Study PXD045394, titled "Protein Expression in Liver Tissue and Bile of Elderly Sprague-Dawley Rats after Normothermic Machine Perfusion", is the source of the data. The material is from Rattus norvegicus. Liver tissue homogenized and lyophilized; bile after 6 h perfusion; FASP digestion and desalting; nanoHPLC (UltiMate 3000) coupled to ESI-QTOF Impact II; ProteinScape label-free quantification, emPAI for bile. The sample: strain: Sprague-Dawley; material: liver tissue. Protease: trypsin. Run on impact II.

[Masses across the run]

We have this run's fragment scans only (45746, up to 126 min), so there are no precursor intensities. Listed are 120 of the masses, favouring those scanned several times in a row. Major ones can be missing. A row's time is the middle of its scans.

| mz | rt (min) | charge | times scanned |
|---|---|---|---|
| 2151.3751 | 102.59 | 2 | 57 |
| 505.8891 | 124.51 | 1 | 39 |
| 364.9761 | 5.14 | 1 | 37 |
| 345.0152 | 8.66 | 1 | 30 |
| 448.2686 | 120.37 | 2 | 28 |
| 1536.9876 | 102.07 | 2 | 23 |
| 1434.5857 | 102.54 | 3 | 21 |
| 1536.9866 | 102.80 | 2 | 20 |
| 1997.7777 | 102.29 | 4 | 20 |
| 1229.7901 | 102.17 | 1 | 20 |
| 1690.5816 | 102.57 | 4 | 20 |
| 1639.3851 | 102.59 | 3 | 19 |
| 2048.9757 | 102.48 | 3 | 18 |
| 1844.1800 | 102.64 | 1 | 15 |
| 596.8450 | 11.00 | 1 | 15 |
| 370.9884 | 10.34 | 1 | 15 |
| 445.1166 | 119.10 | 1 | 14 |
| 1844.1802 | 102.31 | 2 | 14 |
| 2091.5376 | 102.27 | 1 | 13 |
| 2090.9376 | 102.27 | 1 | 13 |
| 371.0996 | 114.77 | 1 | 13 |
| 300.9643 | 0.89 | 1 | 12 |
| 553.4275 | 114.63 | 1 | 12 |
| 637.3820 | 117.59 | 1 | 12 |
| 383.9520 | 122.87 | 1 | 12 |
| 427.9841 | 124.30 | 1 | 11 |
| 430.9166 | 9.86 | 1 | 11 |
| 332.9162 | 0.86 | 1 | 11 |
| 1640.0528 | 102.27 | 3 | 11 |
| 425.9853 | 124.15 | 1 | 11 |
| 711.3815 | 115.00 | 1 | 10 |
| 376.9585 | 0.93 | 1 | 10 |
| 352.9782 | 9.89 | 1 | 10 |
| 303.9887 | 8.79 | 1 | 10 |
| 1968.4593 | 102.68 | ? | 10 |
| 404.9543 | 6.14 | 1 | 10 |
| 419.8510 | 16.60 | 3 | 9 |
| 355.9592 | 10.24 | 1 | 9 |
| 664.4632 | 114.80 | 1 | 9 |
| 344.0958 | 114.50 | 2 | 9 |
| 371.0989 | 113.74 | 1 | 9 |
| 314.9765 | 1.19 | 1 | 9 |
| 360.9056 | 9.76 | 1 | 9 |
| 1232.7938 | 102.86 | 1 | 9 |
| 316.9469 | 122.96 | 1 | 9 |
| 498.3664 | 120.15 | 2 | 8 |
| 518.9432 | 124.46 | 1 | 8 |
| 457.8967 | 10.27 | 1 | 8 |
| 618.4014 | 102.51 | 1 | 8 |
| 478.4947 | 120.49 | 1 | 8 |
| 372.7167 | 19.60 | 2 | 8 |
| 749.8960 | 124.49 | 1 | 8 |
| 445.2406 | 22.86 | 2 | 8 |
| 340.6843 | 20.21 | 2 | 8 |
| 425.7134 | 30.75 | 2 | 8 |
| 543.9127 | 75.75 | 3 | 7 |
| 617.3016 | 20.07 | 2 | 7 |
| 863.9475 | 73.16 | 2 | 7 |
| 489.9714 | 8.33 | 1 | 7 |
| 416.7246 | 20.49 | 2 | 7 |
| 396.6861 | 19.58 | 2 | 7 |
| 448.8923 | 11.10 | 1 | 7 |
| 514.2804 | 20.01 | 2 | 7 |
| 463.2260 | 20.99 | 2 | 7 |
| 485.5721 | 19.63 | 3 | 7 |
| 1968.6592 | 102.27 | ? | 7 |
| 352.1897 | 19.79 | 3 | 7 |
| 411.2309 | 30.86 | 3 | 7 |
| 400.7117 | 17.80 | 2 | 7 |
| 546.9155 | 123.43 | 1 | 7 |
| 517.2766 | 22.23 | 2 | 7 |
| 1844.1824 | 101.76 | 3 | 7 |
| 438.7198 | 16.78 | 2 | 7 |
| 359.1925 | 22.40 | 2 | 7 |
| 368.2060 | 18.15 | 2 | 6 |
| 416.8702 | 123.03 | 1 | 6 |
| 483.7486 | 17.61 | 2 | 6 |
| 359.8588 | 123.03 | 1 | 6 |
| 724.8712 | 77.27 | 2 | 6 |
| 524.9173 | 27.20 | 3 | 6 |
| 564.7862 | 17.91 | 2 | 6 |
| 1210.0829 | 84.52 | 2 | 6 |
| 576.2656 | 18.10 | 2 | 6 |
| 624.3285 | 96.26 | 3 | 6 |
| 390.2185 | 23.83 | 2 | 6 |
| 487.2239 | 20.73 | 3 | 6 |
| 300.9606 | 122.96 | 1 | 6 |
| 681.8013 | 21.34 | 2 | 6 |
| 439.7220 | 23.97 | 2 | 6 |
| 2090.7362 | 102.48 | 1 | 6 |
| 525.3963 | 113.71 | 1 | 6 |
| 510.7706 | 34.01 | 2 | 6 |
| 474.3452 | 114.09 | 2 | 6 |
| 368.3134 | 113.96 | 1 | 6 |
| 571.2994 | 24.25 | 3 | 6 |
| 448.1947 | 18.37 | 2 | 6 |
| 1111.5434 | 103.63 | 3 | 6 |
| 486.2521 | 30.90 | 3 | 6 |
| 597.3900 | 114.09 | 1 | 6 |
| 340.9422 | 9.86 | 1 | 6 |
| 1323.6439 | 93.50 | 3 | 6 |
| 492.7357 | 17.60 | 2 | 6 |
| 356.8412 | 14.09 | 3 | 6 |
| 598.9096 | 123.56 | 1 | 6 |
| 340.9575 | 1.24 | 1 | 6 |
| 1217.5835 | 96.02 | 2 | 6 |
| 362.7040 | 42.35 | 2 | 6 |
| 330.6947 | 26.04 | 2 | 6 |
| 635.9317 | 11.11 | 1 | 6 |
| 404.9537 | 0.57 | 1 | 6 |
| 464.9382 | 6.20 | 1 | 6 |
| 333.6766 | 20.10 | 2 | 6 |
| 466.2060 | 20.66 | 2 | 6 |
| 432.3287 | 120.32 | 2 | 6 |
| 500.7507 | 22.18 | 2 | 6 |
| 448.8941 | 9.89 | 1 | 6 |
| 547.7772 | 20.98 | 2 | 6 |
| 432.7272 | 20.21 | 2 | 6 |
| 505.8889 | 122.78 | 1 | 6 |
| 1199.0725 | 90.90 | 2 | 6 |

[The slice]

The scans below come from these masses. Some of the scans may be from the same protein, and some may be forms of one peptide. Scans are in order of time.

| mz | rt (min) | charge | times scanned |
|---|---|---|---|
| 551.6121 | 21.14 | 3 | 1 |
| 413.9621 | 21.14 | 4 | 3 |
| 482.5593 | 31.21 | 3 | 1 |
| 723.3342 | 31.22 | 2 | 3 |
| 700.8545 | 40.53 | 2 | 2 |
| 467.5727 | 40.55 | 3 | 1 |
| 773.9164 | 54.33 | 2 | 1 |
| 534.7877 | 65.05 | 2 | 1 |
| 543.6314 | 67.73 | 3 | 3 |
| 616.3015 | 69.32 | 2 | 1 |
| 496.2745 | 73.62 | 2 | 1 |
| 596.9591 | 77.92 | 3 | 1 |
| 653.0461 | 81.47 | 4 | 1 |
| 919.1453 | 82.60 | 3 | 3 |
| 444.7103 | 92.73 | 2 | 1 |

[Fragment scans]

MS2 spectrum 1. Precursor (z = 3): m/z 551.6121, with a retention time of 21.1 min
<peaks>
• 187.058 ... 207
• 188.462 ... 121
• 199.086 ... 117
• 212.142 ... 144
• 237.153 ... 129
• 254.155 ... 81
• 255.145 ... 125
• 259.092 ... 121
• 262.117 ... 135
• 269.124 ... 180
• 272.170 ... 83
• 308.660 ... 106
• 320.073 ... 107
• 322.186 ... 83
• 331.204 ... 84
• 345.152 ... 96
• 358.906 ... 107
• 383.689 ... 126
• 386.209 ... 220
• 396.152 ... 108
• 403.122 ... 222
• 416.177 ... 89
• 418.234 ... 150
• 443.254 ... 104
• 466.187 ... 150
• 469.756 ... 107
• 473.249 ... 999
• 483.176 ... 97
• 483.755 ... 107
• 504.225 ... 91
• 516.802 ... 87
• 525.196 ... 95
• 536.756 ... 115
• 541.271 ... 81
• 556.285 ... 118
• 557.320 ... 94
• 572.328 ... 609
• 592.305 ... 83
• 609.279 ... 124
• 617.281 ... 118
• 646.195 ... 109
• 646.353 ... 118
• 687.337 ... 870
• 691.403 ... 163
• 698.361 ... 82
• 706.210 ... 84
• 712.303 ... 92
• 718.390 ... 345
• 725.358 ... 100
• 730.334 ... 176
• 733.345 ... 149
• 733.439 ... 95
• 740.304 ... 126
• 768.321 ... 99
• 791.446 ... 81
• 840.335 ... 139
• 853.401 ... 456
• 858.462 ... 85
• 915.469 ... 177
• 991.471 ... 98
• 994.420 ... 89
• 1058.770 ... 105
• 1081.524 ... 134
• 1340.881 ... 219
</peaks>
Peptide: IKEHEESLDVSNPR, 0.99
Protein: Cytochrome P450 2C13, male-specific (Cyp2c13, P20814) (or a close relative)
Peak labels:
272.17: y2
386.21: y3
473.25: y4
687.34: y6
383.69: b6^2
853.40: b7
483.76: b8^2
1081.52: b9
541.27: b9^2
255.15: y2-17
396.15: int(EHE)
416.18: int(DVSN)
525.20: int(EHEE)

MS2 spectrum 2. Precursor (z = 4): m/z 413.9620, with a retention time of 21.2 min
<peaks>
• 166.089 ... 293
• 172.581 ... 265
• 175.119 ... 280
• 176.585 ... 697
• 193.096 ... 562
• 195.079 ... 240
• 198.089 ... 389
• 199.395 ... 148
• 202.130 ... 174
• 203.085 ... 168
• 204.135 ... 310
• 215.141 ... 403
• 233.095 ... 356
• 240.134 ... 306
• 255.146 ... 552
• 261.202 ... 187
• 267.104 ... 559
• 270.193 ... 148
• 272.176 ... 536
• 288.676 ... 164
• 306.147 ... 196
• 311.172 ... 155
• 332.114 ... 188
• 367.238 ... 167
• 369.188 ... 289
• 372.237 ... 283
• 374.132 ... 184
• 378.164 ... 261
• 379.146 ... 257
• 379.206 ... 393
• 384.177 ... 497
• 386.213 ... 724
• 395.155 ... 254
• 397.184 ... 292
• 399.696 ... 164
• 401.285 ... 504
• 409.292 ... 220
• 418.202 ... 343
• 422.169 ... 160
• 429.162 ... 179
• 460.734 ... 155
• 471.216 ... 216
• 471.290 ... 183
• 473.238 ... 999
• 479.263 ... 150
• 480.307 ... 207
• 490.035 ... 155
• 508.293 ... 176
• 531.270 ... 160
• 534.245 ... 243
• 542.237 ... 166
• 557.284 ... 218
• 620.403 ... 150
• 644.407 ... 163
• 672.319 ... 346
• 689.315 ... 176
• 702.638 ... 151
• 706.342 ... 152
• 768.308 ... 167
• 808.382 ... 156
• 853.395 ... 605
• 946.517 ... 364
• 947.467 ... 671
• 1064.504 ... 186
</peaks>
Same neutral mass as scan 1, at another charge and at about the same time. The peaks in common include that scan's b7, y2, y3 and y4.
Peptide: IKEHEESLDVSNPR, 0.99
Protein: Cytochrome P450 2C13, male-specific (Cyp2c13, P20814) (or a close relative)
Peak labels:
175.12: y1
272.18: y2
386.21: y3
473.24: y4
471.22: y12^3
508.29: b4
853.40: b7
255.15: y2-17
369.19: y3-17
418.20: b7-18^2
1064.50: b9-17

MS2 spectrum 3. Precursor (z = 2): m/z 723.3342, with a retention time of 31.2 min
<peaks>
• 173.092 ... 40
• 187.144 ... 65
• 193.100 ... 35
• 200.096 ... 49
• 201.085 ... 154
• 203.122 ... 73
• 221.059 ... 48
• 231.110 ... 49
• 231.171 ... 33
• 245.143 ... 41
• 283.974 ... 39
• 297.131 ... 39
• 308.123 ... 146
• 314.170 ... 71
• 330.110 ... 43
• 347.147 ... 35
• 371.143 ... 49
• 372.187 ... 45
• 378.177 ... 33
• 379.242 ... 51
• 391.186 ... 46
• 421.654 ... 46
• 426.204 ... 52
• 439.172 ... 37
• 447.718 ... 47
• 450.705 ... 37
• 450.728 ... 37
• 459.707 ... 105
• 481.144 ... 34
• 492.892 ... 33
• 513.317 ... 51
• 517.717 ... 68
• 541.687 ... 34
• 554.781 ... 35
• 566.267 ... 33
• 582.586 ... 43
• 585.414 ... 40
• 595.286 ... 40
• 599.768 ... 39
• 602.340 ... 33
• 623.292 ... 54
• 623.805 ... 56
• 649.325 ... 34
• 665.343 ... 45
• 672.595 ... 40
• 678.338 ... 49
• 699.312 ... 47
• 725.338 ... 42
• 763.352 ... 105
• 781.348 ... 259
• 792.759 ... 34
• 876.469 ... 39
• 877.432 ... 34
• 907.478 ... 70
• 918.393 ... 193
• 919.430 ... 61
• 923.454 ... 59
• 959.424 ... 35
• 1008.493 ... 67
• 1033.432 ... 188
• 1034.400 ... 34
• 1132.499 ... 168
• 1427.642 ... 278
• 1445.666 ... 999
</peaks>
Peptide: EALVDHGEEFSGR, 0.99
Protein: Cytochrome P450 2C13, male-specific (Cyp2c13, P20814)
Peak labels:
595.29: y5
781.35: y7
918.39: y8
459.71: y8^2
1033.43: y9
1132.50: y10
623.29: y11^2
201.09: b2
314.17: b3
426.20: b8^2
450.71: y8-18^2
173.09: a2
1445.67: p

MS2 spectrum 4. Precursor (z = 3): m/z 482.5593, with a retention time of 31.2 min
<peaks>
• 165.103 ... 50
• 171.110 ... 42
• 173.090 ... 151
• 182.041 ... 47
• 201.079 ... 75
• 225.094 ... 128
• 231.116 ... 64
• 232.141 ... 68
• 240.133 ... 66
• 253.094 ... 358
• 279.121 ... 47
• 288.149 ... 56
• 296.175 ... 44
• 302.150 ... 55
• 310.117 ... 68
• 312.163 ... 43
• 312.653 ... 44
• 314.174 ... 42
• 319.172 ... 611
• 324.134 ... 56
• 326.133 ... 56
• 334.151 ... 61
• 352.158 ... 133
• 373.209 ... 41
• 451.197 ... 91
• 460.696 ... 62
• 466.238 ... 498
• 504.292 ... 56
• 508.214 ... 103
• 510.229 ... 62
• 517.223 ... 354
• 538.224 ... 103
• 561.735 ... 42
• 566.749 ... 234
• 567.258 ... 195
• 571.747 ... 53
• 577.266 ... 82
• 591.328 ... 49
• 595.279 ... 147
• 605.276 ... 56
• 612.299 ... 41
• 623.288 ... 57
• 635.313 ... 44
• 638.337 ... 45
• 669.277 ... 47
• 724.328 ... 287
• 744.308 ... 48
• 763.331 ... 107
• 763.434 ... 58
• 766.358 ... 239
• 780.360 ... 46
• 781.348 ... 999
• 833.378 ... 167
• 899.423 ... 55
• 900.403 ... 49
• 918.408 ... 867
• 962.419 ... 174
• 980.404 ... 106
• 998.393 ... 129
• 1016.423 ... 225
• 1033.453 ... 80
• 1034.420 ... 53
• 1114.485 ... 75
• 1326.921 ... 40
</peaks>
The same neutral mass as scan 3, in a different charge state and at about the same time. Recurring here: that scan's b3, y5, y7, y8, y9 and y11^2.
Peptide: EALVDHGEEFSGR, 0.99
Protein: Cytochrome P450 2C13, male-specific (Cyp2c13, P20814)
Peak labels:
232.14: y2
319.17: y3
466.24: y4
595.28: y5
724.33: y6
781.35: y7
918.41: y8
1033.45: y9
517.22: y9^2
566.75: y10^2
623.29: y11^2
314.17: b3
302.15: y3-17
577.27: y5-18
763.33: y7-18
900.40: y8-18
451.20: y8-17^2
1016.42: y9-17
508.21: y9-18^2
1114.49: y10-18
833.38: b8-18
962.42: b9-18
173.09: a2
253.09: int(DH)
310.12: int(DHG)

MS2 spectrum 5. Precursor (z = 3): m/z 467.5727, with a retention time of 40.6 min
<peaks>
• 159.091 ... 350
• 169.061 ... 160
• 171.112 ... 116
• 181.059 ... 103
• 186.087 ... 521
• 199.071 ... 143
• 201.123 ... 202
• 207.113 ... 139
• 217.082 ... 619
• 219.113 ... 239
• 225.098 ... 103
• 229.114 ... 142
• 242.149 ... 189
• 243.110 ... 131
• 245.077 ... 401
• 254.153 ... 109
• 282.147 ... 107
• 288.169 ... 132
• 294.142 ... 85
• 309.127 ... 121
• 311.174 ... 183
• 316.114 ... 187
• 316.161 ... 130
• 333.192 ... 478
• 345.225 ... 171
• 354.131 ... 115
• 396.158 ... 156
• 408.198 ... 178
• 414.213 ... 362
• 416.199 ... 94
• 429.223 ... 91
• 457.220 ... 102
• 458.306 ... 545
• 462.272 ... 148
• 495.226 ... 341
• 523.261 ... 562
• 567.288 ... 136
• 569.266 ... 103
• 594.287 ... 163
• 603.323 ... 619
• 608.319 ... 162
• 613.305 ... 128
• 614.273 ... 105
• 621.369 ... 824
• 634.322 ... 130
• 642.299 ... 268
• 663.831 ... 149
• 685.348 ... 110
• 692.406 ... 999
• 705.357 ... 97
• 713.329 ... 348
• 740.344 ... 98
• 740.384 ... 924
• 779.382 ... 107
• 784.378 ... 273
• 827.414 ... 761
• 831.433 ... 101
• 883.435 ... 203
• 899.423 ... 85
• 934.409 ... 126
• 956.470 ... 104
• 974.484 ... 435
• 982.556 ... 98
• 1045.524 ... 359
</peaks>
Peptide: GQGIAFSHGNVWK, 0.99
Protein: Cytochrome P450 2C13, male-specific (Cyp2c13, P20814)
Peak labels:
333.19: y2
603.32: y5
740.38: y6
827.41: y7
414.21: y7^2
974.48: y8
1045.52: y9
523.26: y9^2
608.32: y11^2
186.09: b2
243.11: b3
316.16: y2-17
956.47: y8-18
663.83: y12-17^2
169.06: b2-17
225.10: b3-18
242.15: int(GIA)
408.20: int(HGNV)
457.22: int(GNVW)
159.09: Imm-W

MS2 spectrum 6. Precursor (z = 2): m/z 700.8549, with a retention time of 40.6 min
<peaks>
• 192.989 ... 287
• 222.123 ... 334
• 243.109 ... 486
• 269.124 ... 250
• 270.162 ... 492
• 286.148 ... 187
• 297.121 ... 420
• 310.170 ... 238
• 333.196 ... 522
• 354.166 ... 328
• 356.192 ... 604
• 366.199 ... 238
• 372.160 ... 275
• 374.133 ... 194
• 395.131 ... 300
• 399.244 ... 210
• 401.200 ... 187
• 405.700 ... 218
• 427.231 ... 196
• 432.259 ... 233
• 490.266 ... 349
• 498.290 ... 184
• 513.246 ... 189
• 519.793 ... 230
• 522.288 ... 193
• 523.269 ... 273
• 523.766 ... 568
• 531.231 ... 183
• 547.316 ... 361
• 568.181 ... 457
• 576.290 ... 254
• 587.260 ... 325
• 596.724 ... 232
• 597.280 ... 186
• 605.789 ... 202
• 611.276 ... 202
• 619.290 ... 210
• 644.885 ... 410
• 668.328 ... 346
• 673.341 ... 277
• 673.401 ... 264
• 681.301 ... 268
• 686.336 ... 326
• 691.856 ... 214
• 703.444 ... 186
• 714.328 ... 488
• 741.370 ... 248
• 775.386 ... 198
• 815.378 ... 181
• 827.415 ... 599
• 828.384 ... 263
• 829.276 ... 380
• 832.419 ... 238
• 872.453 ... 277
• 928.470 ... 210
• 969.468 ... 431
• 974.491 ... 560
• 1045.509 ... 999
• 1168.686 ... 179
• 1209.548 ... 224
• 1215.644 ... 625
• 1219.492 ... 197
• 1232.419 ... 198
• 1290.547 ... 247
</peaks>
Same neutral mass as scan 5, at another charge and at about the same time. Recurring here: scan 5's b3, y2, y7, y8, y9 and y9^2.
Peptide: GQGIAFSHGNVWK, 0.99
Protein: Cytochrome P450 2C13, male-specific (Cyp2c13, P20814)
Peak labels:
333.20: y2
432.26: y3
827.42: y7
974.49: y8
1045.51: y9
523.27: y9^2
1215.64: y11
243.11: b3
356.19: b4
427.23: b5
969.47: b10
405.70: y7-17^2
619.29: b12-17^2
691.86: p-18^2

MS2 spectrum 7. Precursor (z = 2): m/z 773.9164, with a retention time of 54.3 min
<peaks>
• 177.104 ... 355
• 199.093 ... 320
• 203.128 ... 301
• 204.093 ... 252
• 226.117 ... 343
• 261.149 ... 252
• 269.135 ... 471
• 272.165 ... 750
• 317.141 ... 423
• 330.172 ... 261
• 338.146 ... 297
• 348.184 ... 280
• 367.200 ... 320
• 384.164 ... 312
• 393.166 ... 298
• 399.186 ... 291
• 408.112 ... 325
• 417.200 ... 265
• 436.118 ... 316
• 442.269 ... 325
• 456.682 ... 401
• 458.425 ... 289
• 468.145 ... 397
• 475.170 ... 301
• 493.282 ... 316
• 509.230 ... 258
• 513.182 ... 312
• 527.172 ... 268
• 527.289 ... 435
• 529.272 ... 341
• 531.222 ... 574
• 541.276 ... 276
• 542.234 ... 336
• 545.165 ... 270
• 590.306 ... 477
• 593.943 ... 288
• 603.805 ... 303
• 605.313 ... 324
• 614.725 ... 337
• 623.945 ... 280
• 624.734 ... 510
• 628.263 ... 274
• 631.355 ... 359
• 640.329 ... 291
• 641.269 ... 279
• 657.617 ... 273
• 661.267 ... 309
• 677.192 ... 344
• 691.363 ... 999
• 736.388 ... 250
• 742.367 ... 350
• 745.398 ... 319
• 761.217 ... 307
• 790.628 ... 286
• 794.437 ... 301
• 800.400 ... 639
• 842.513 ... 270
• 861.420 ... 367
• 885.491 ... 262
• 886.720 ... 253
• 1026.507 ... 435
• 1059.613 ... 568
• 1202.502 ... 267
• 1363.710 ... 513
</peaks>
Peptide: AISESGVVLTTNLDK, 0.90
Protein: Carboxylesterase 1C (Ces1c, P10959)
Peak labels:
590.31: y5
691.36: y6
1059.61: y10
272.17: b3
885.49: y8-18
493.28: y9-17^2

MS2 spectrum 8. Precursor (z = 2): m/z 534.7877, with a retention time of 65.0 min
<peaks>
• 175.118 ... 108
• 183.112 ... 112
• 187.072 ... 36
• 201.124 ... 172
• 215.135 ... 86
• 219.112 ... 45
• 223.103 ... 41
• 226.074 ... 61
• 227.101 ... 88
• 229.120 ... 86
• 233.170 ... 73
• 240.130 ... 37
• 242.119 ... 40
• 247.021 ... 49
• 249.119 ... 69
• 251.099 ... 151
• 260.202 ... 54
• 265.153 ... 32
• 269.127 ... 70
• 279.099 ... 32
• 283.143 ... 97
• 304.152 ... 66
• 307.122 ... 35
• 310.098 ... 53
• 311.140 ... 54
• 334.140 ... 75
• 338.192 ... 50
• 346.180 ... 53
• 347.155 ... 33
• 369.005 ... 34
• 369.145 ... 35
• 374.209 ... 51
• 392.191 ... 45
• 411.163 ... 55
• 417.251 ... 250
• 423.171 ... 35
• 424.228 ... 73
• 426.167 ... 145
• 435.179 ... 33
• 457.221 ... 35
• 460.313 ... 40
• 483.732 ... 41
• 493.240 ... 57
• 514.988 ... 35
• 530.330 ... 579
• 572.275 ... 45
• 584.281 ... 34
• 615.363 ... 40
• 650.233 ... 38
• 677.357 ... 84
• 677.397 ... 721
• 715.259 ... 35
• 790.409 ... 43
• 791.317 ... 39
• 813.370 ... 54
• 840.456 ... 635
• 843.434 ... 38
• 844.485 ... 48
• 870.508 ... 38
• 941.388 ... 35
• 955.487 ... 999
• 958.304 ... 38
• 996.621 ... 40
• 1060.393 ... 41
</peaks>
Peptide: IDYFLIER, 0.99
Protein: Cytochrome P450 2C13, male-specific (Cyp2c13, P20814)
Peak labels:
175.12: y1
417.25: y3
530.33: y4
677.40: y5
840.46: y6
955.49: y7
229.12: b2
201.12: a2
279.10: int(DY)
283.14: int(YF-28)
311.14: int(YF)
426.17: int(DYF)

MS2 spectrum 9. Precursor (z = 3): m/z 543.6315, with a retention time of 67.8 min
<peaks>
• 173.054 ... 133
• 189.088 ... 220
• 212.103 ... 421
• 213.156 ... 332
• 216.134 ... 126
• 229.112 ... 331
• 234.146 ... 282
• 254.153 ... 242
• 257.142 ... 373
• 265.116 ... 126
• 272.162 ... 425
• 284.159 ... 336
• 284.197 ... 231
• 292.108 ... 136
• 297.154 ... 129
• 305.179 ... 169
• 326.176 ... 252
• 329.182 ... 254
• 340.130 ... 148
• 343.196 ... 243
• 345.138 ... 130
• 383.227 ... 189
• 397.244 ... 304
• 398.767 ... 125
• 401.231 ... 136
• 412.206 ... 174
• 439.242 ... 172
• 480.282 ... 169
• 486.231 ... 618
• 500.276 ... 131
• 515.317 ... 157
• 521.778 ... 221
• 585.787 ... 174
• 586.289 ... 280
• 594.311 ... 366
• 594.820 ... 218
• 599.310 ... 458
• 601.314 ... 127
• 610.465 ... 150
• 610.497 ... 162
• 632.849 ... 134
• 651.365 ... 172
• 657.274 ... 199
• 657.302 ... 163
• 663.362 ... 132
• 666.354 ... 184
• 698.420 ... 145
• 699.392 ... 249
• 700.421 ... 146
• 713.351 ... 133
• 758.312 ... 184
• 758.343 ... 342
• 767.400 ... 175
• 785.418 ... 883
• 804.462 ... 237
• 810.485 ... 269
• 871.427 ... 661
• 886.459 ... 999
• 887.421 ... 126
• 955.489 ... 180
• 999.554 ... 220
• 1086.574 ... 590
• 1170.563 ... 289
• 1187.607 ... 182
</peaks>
Peptide: GTAVLTSLTSVLHDSK, 0.99
Protein: Cytochrome P450 2C13, male-specific (Cyp2c13, P20814)
Peak labels:
234.15: y2
486.23: y4
599.31: y5
785.42: y7
886.46: y8
999.55: y9
500.28: y9^2
1086.57: y10
1187.61: y11
594.31: y11^2
329.18: b4
216.13: y2-18
767.40: y7-18
212.10: b3-18
272.16: int(TAV)
284.20: int(AVL)

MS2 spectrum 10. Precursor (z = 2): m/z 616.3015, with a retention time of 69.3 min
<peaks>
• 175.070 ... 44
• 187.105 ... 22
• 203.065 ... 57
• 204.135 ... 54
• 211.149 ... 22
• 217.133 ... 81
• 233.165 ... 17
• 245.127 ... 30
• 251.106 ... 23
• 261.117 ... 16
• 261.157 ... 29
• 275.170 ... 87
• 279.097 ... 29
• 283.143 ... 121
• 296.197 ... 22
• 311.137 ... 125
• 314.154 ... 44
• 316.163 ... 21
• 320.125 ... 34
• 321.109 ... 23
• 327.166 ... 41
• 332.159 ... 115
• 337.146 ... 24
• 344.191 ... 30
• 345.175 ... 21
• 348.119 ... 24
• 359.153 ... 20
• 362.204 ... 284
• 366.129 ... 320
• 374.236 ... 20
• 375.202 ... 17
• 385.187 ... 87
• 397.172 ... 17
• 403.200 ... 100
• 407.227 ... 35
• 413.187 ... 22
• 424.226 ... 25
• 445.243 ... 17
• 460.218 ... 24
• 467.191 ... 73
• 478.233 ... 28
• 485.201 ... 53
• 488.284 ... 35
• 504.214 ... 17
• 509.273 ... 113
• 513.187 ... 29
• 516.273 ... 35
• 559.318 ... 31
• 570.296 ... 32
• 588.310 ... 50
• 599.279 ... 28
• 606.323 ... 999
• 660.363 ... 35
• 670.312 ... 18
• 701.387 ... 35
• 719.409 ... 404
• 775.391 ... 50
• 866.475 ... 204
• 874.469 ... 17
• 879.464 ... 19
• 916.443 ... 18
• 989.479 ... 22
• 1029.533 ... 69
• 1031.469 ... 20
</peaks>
Peptide: SDYFLPFSAGK, 0.50; alternatively SDYFIPFSAGK, 0.50
The sequence fits with Ile and with Leu.
Protein: Cytochrome P450 2C13, male-specific (Cyp2c13, P20814) (or a close relative)
Peak labels (first sequence):
204.14: y2
275.17: y3
362.20: y4
509.27: y5
606.32: y6
719.41: y7
866.48: y8
1029.53: y9
203.07: b2
366.13: b3
187.11: y2-17
344.19: y4-18
345.18: y4-17
588.31: y6-18
701.39: y7-18
348.12: b3-18
175.07: a2
217.13: int(PF-28)
233.17: int(FL-28)
245.13: int(PF)
261.16: int(FL)
279.10: int(DY)
283.14: int(YF-28)
311.14: int(YF)
332.16: int(PFS)
424.23: int(YFL)
445.24: int(LPFS)
460.22: int(PFSAG)

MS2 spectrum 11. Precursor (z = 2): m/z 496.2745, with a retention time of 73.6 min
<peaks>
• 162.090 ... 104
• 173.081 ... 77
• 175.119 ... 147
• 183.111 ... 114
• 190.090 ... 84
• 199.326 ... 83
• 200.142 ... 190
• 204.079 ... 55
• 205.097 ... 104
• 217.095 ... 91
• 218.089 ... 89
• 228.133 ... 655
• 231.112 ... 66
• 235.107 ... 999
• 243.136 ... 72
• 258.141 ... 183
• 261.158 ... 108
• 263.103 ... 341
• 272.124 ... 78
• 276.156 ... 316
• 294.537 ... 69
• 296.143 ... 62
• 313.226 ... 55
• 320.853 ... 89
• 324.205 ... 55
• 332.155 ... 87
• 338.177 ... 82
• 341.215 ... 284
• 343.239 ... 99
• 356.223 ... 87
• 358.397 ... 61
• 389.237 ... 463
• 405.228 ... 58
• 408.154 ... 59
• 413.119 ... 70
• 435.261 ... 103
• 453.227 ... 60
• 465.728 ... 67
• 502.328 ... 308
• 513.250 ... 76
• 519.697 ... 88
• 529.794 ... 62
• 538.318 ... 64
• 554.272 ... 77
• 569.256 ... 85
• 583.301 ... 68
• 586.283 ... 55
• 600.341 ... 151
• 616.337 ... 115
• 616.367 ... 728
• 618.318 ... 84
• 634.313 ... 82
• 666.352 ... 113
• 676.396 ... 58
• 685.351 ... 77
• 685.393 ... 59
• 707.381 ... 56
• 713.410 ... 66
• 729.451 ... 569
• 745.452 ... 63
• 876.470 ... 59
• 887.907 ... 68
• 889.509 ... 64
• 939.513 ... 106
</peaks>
Peptide: DFLNLIEK, 0.99
Protein: Cytochrome P450 2C13, male-specific (Cyp2c13, P20814)
Peak labels:
276.16: y2
389.24: y3
502.33: y4
616.37: y5
729.45: y6
263.10: b2
356.22: y6-18^2
586.28: b5-17
235.11: a2
228.13: int(LN)
243.14: int(IE)
261.16: int(FL)

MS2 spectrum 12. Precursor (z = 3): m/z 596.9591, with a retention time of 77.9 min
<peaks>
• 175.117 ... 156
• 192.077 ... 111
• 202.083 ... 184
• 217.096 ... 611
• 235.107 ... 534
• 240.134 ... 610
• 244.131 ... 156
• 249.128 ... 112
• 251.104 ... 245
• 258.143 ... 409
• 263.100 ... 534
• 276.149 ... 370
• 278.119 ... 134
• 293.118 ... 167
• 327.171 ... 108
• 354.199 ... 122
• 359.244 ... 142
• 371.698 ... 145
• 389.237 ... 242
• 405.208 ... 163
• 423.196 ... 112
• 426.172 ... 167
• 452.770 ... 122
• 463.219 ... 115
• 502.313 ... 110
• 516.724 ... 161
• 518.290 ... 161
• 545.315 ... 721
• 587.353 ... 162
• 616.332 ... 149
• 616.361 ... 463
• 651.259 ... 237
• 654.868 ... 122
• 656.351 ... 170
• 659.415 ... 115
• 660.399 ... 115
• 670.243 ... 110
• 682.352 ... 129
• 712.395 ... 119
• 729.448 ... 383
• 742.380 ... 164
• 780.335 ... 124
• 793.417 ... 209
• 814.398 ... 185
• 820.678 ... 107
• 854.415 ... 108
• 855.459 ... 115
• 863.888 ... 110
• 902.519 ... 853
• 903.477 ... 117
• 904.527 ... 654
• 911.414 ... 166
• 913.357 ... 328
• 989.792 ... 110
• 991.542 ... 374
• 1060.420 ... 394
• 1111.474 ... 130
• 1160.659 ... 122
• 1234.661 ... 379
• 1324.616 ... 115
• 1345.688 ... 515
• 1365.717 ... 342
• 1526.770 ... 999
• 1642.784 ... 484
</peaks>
Compared with scan 11, the neutral mass is about 797.32 Da heavier. Shared peaks include scan 11's y3, y5 and y6. Shifted by that mass: that scan's b2 to 1060.42 (b8 here).
Peptide: FDYEDKDFLNLIEK, 0.99
Protein: Cytochrome P450 2C13, male-specific (Cyp2c13, P20814)
Peak labels:
389.24: y3
616.36: y5
729.45: y6
991.54: y8
1234.66: y10
682.35: y11^2
1526.77: y12
263.10: b2
426.17: b3
670.24: b5
913.36: b7
1060.42: b8
1642.78: b13
258.14: y2-18
1345.69: y11-18
780.34: b6-18
235.11: a2

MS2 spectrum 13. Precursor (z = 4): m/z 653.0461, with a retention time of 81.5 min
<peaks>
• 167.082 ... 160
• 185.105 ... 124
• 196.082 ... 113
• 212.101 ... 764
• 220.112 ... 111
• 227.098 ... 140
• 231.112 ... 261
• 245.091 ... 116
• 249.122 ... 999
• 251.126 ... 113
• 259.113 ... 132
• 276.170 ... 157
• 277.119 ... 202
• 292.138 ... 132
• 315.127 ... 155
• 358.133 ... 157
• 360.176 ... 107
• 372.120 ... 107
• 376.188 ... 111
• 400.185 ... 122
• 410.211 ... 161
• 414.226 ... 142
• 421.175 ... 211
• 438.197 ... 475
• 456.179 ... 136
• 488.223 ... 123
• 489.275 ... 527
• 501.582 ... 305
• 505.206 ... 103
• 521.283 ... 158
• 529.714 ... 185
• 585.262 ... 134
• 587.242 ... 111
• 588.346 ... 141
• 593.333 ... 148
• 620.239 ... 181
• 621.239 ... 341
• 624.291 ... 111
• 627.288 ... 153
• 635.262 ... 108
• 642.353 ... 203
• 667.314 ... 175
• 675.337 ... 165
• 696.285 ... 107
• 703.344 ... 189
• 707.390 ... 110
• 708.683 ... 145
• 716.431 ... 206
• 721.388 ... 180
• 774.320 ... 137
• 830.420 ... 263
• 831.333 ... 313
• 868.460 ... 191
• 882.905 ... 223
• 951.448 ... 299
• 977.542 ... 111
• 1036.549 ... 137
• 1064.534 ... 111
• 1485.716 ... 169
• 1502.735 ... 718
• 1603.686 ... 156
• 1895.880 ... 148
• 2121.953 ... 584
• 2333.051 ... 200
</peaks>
Peptide: EFPNPEMFDPGHFLDENGNFKK, 0.99
Protein: Cytochrome P450 2C13, male-specific (Cyp2c13, P20814) (or a close relative)
Peak labels:
593.33: y5
707.39: y6
951.45: y8
1064.53: y9
703.34: y12^2
1502.74: y13
501.58: y13^3
882.91: y15^2
1895.88: y16
2121.95: y18
2333.05: y20
277.12: b2
488.22: b4
585.26: b5
410.21: y7-17^2
1485.72: y13-17
259.11: b2-18
696.29: b6-18
249.12: a2
292.14: int(PGH)
376.19: int(FLD)
438.20: int(PNPE)
505.21: int(PEMF)
620.24: int(PEMFD)
667.31: int(PGHFLD)

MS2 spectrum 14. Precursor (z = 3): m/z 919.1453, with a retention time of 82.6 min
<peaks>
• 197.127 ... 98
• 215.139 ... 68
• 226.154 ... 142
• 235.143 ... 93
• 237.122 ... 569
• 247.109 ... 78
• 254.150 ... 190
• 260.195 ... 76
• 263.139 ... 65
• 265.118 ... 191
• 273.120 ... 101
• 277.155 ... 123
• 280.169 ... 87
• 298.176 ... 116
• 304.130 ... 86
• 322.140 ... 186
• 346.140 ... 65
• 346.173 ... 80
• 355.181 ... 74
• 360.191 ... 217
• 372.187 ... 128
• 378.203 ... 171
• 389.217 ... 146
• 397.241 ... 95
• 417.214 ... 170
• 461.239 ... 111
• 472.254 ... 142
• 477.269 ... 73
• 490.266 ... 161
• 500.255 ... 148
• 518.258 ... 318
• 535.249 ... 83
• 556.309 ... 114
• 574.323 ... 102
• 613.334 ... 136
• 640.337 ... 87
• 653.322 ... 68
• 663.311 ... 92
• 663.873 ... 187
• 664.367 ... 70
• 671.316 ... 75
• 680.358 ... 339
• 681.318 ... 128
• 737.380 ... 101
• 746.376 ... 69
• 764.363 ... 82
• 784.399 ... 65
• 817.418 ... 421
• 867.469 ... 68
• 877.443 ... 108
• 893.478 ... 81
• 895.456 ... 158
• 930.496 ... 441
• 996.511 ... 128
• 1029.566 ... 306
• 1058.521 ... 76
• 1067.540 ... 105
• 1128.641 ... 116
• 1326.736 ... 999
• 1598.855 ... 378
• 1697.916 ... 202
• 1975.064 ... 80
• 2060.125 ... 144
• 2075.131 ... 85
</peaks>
Peptide: TYGPVYTLYVGSQPTVVLHGYEALK, 0.99
Protein: Cytochrome P450 2C13, male-specific (Cyp2c13, P20814)
Peak labels:
260.20: y2
680.36: y6
817.42: y7
930.50: y8
1029.57: y9
1128.64: y10
1326.74: y12
663.87: y12^2
1598.86: y15
1697.92: y16
2075.13: y19
265.12: b2
322.14: b3
518.26: b5
681.32: b6
895.46: b8
1058.52: b9
556.31: y10-17^2
247.11: b2-18
304.13: b3-18
500.26: b5-18
663.31: b6-18
764.36: b7-18
877.44: b8-18
237.12: a2
490.27: a5
197.13: int(PV)
215.14: int(TL)
235.14: int(VY-28)
254.15: int(GPV)
263.14: int(VY)
273.12: int(GSQ)
277.16: int(LY)
298.18: int(PTV)
360.19: int(PVY)
372.19: int(VGSQ)
378.20: int(YTL)
397.24: int(PTVV)
417.21: int(YGPV)
461.24: int(PVYT)
477.27: int(VYTL)
574.32: int(PVYTL)
737.38: int(PVYTLY)

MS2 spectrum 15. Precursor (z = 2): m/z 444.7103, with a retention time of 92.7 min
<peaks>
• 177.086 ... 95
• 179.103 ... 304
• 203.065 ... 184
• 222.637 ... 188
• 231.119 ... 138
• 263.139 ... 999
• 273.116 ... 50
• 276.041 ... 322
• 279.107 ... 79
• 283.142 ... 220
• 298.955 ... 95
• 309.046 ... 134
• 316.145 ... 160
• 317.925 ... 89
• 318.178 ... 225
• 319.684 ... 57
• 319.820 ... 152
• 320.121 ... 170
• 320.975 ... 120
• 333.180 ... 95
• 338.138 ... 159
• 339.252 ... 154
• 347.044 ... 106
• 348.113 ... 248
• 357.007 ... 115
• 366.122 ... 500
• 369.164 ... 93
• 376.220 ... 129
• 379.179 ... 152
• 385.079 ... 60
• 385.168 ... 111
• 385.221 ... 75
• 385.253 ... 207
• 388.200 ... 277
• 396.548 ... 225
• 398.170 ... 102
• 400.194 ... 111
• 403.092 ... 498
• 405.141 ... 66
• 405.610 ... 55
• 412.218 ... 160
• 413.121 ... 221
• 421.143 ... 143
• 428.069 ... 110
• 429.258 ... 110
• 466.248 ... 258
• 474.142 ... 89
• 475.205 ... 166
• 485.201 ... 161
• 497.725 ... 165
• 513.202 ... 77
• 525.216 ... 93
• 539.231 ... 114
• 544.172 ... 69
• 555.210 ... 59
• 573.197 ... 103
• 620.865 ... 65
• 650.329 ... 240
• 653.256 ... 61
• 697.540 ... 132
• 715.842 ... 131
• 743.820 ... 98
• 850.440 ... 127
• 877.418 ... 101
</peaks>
Peptide: SDYFIPF, 0.85; alternatively another sequence or form, 0.15
Protein: Cytochrome P450 2C13, male-specific (Cyp2c13, P20814) (or a close relative)
Peak labels:
263.14: y2
376.22: y3
203.07: b2
366.12: b3
513.20: b4
348.11: b3-18
338.14: a3
485.20: a4

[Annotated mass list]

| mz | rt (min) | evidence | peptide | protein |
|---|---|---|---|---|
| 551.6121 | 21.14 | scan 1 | IKEHEESLDVSNPR | Cyp2c13 (or a close relative) |
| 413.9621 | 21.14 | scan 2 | IKEHEESLDVSNPR | Cyp2c13 (or a close relative) |
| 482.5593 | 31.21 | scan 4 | EALVDHGEEFSGR | Cyp2c13 |
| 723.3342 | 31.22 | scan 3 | EALVDHGEEFSGR | Cyp2c13 |
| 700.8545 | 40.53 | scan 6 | GQGIAFSHGNVWK | Cyp2c13 |
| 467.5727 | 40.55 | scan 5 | GQGIAFSHGNVWK | Cyp2c13 |
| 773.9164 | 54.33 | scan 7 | AISESGVVLTTNLDK | Ces1c |
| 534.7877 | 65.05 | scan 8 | IDYFLIER | Cyp2c13 |
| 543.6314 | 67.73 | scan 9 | GTAVLTSLTSVLHDSK | Cyp2c13 |
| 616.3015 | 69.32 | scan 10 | SDYFLPFSAGK (I or L uncertain) | Cyp2c13 (or a close relative) |
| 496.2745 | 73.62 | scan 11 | DFLNLIEK | Cyp2c13 |
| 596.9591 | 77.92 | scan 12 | FDYEDKDFLNLIEK | Cyp2c13 |
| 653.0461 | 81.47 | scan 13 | EFPNPEMFDPGHFLDENGNFKK | Cyp2c13 (or a close relative) |
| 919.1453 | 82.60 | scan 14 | TYGPVYTLYVGSQPTVVLHGYEALK | Cyp2c13 |
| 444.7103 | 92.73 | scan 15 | SDYFIPF | Cyp2c13 (or a close relative) |

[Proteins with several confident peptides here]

- Scans 1, 2, 3, 4, 5, 6, 8, 9, 10, 11, 12, 13, 14 and 15: 11 peptides of Cytochrome P450 2C13, male-specific (Cyp2c13, P20814). These scans cover residues 60-97, 109-121, 187-200, 248-261, 264-271 and 384-432 of its 490 residues. 4 of the peptides could also come from a close relative.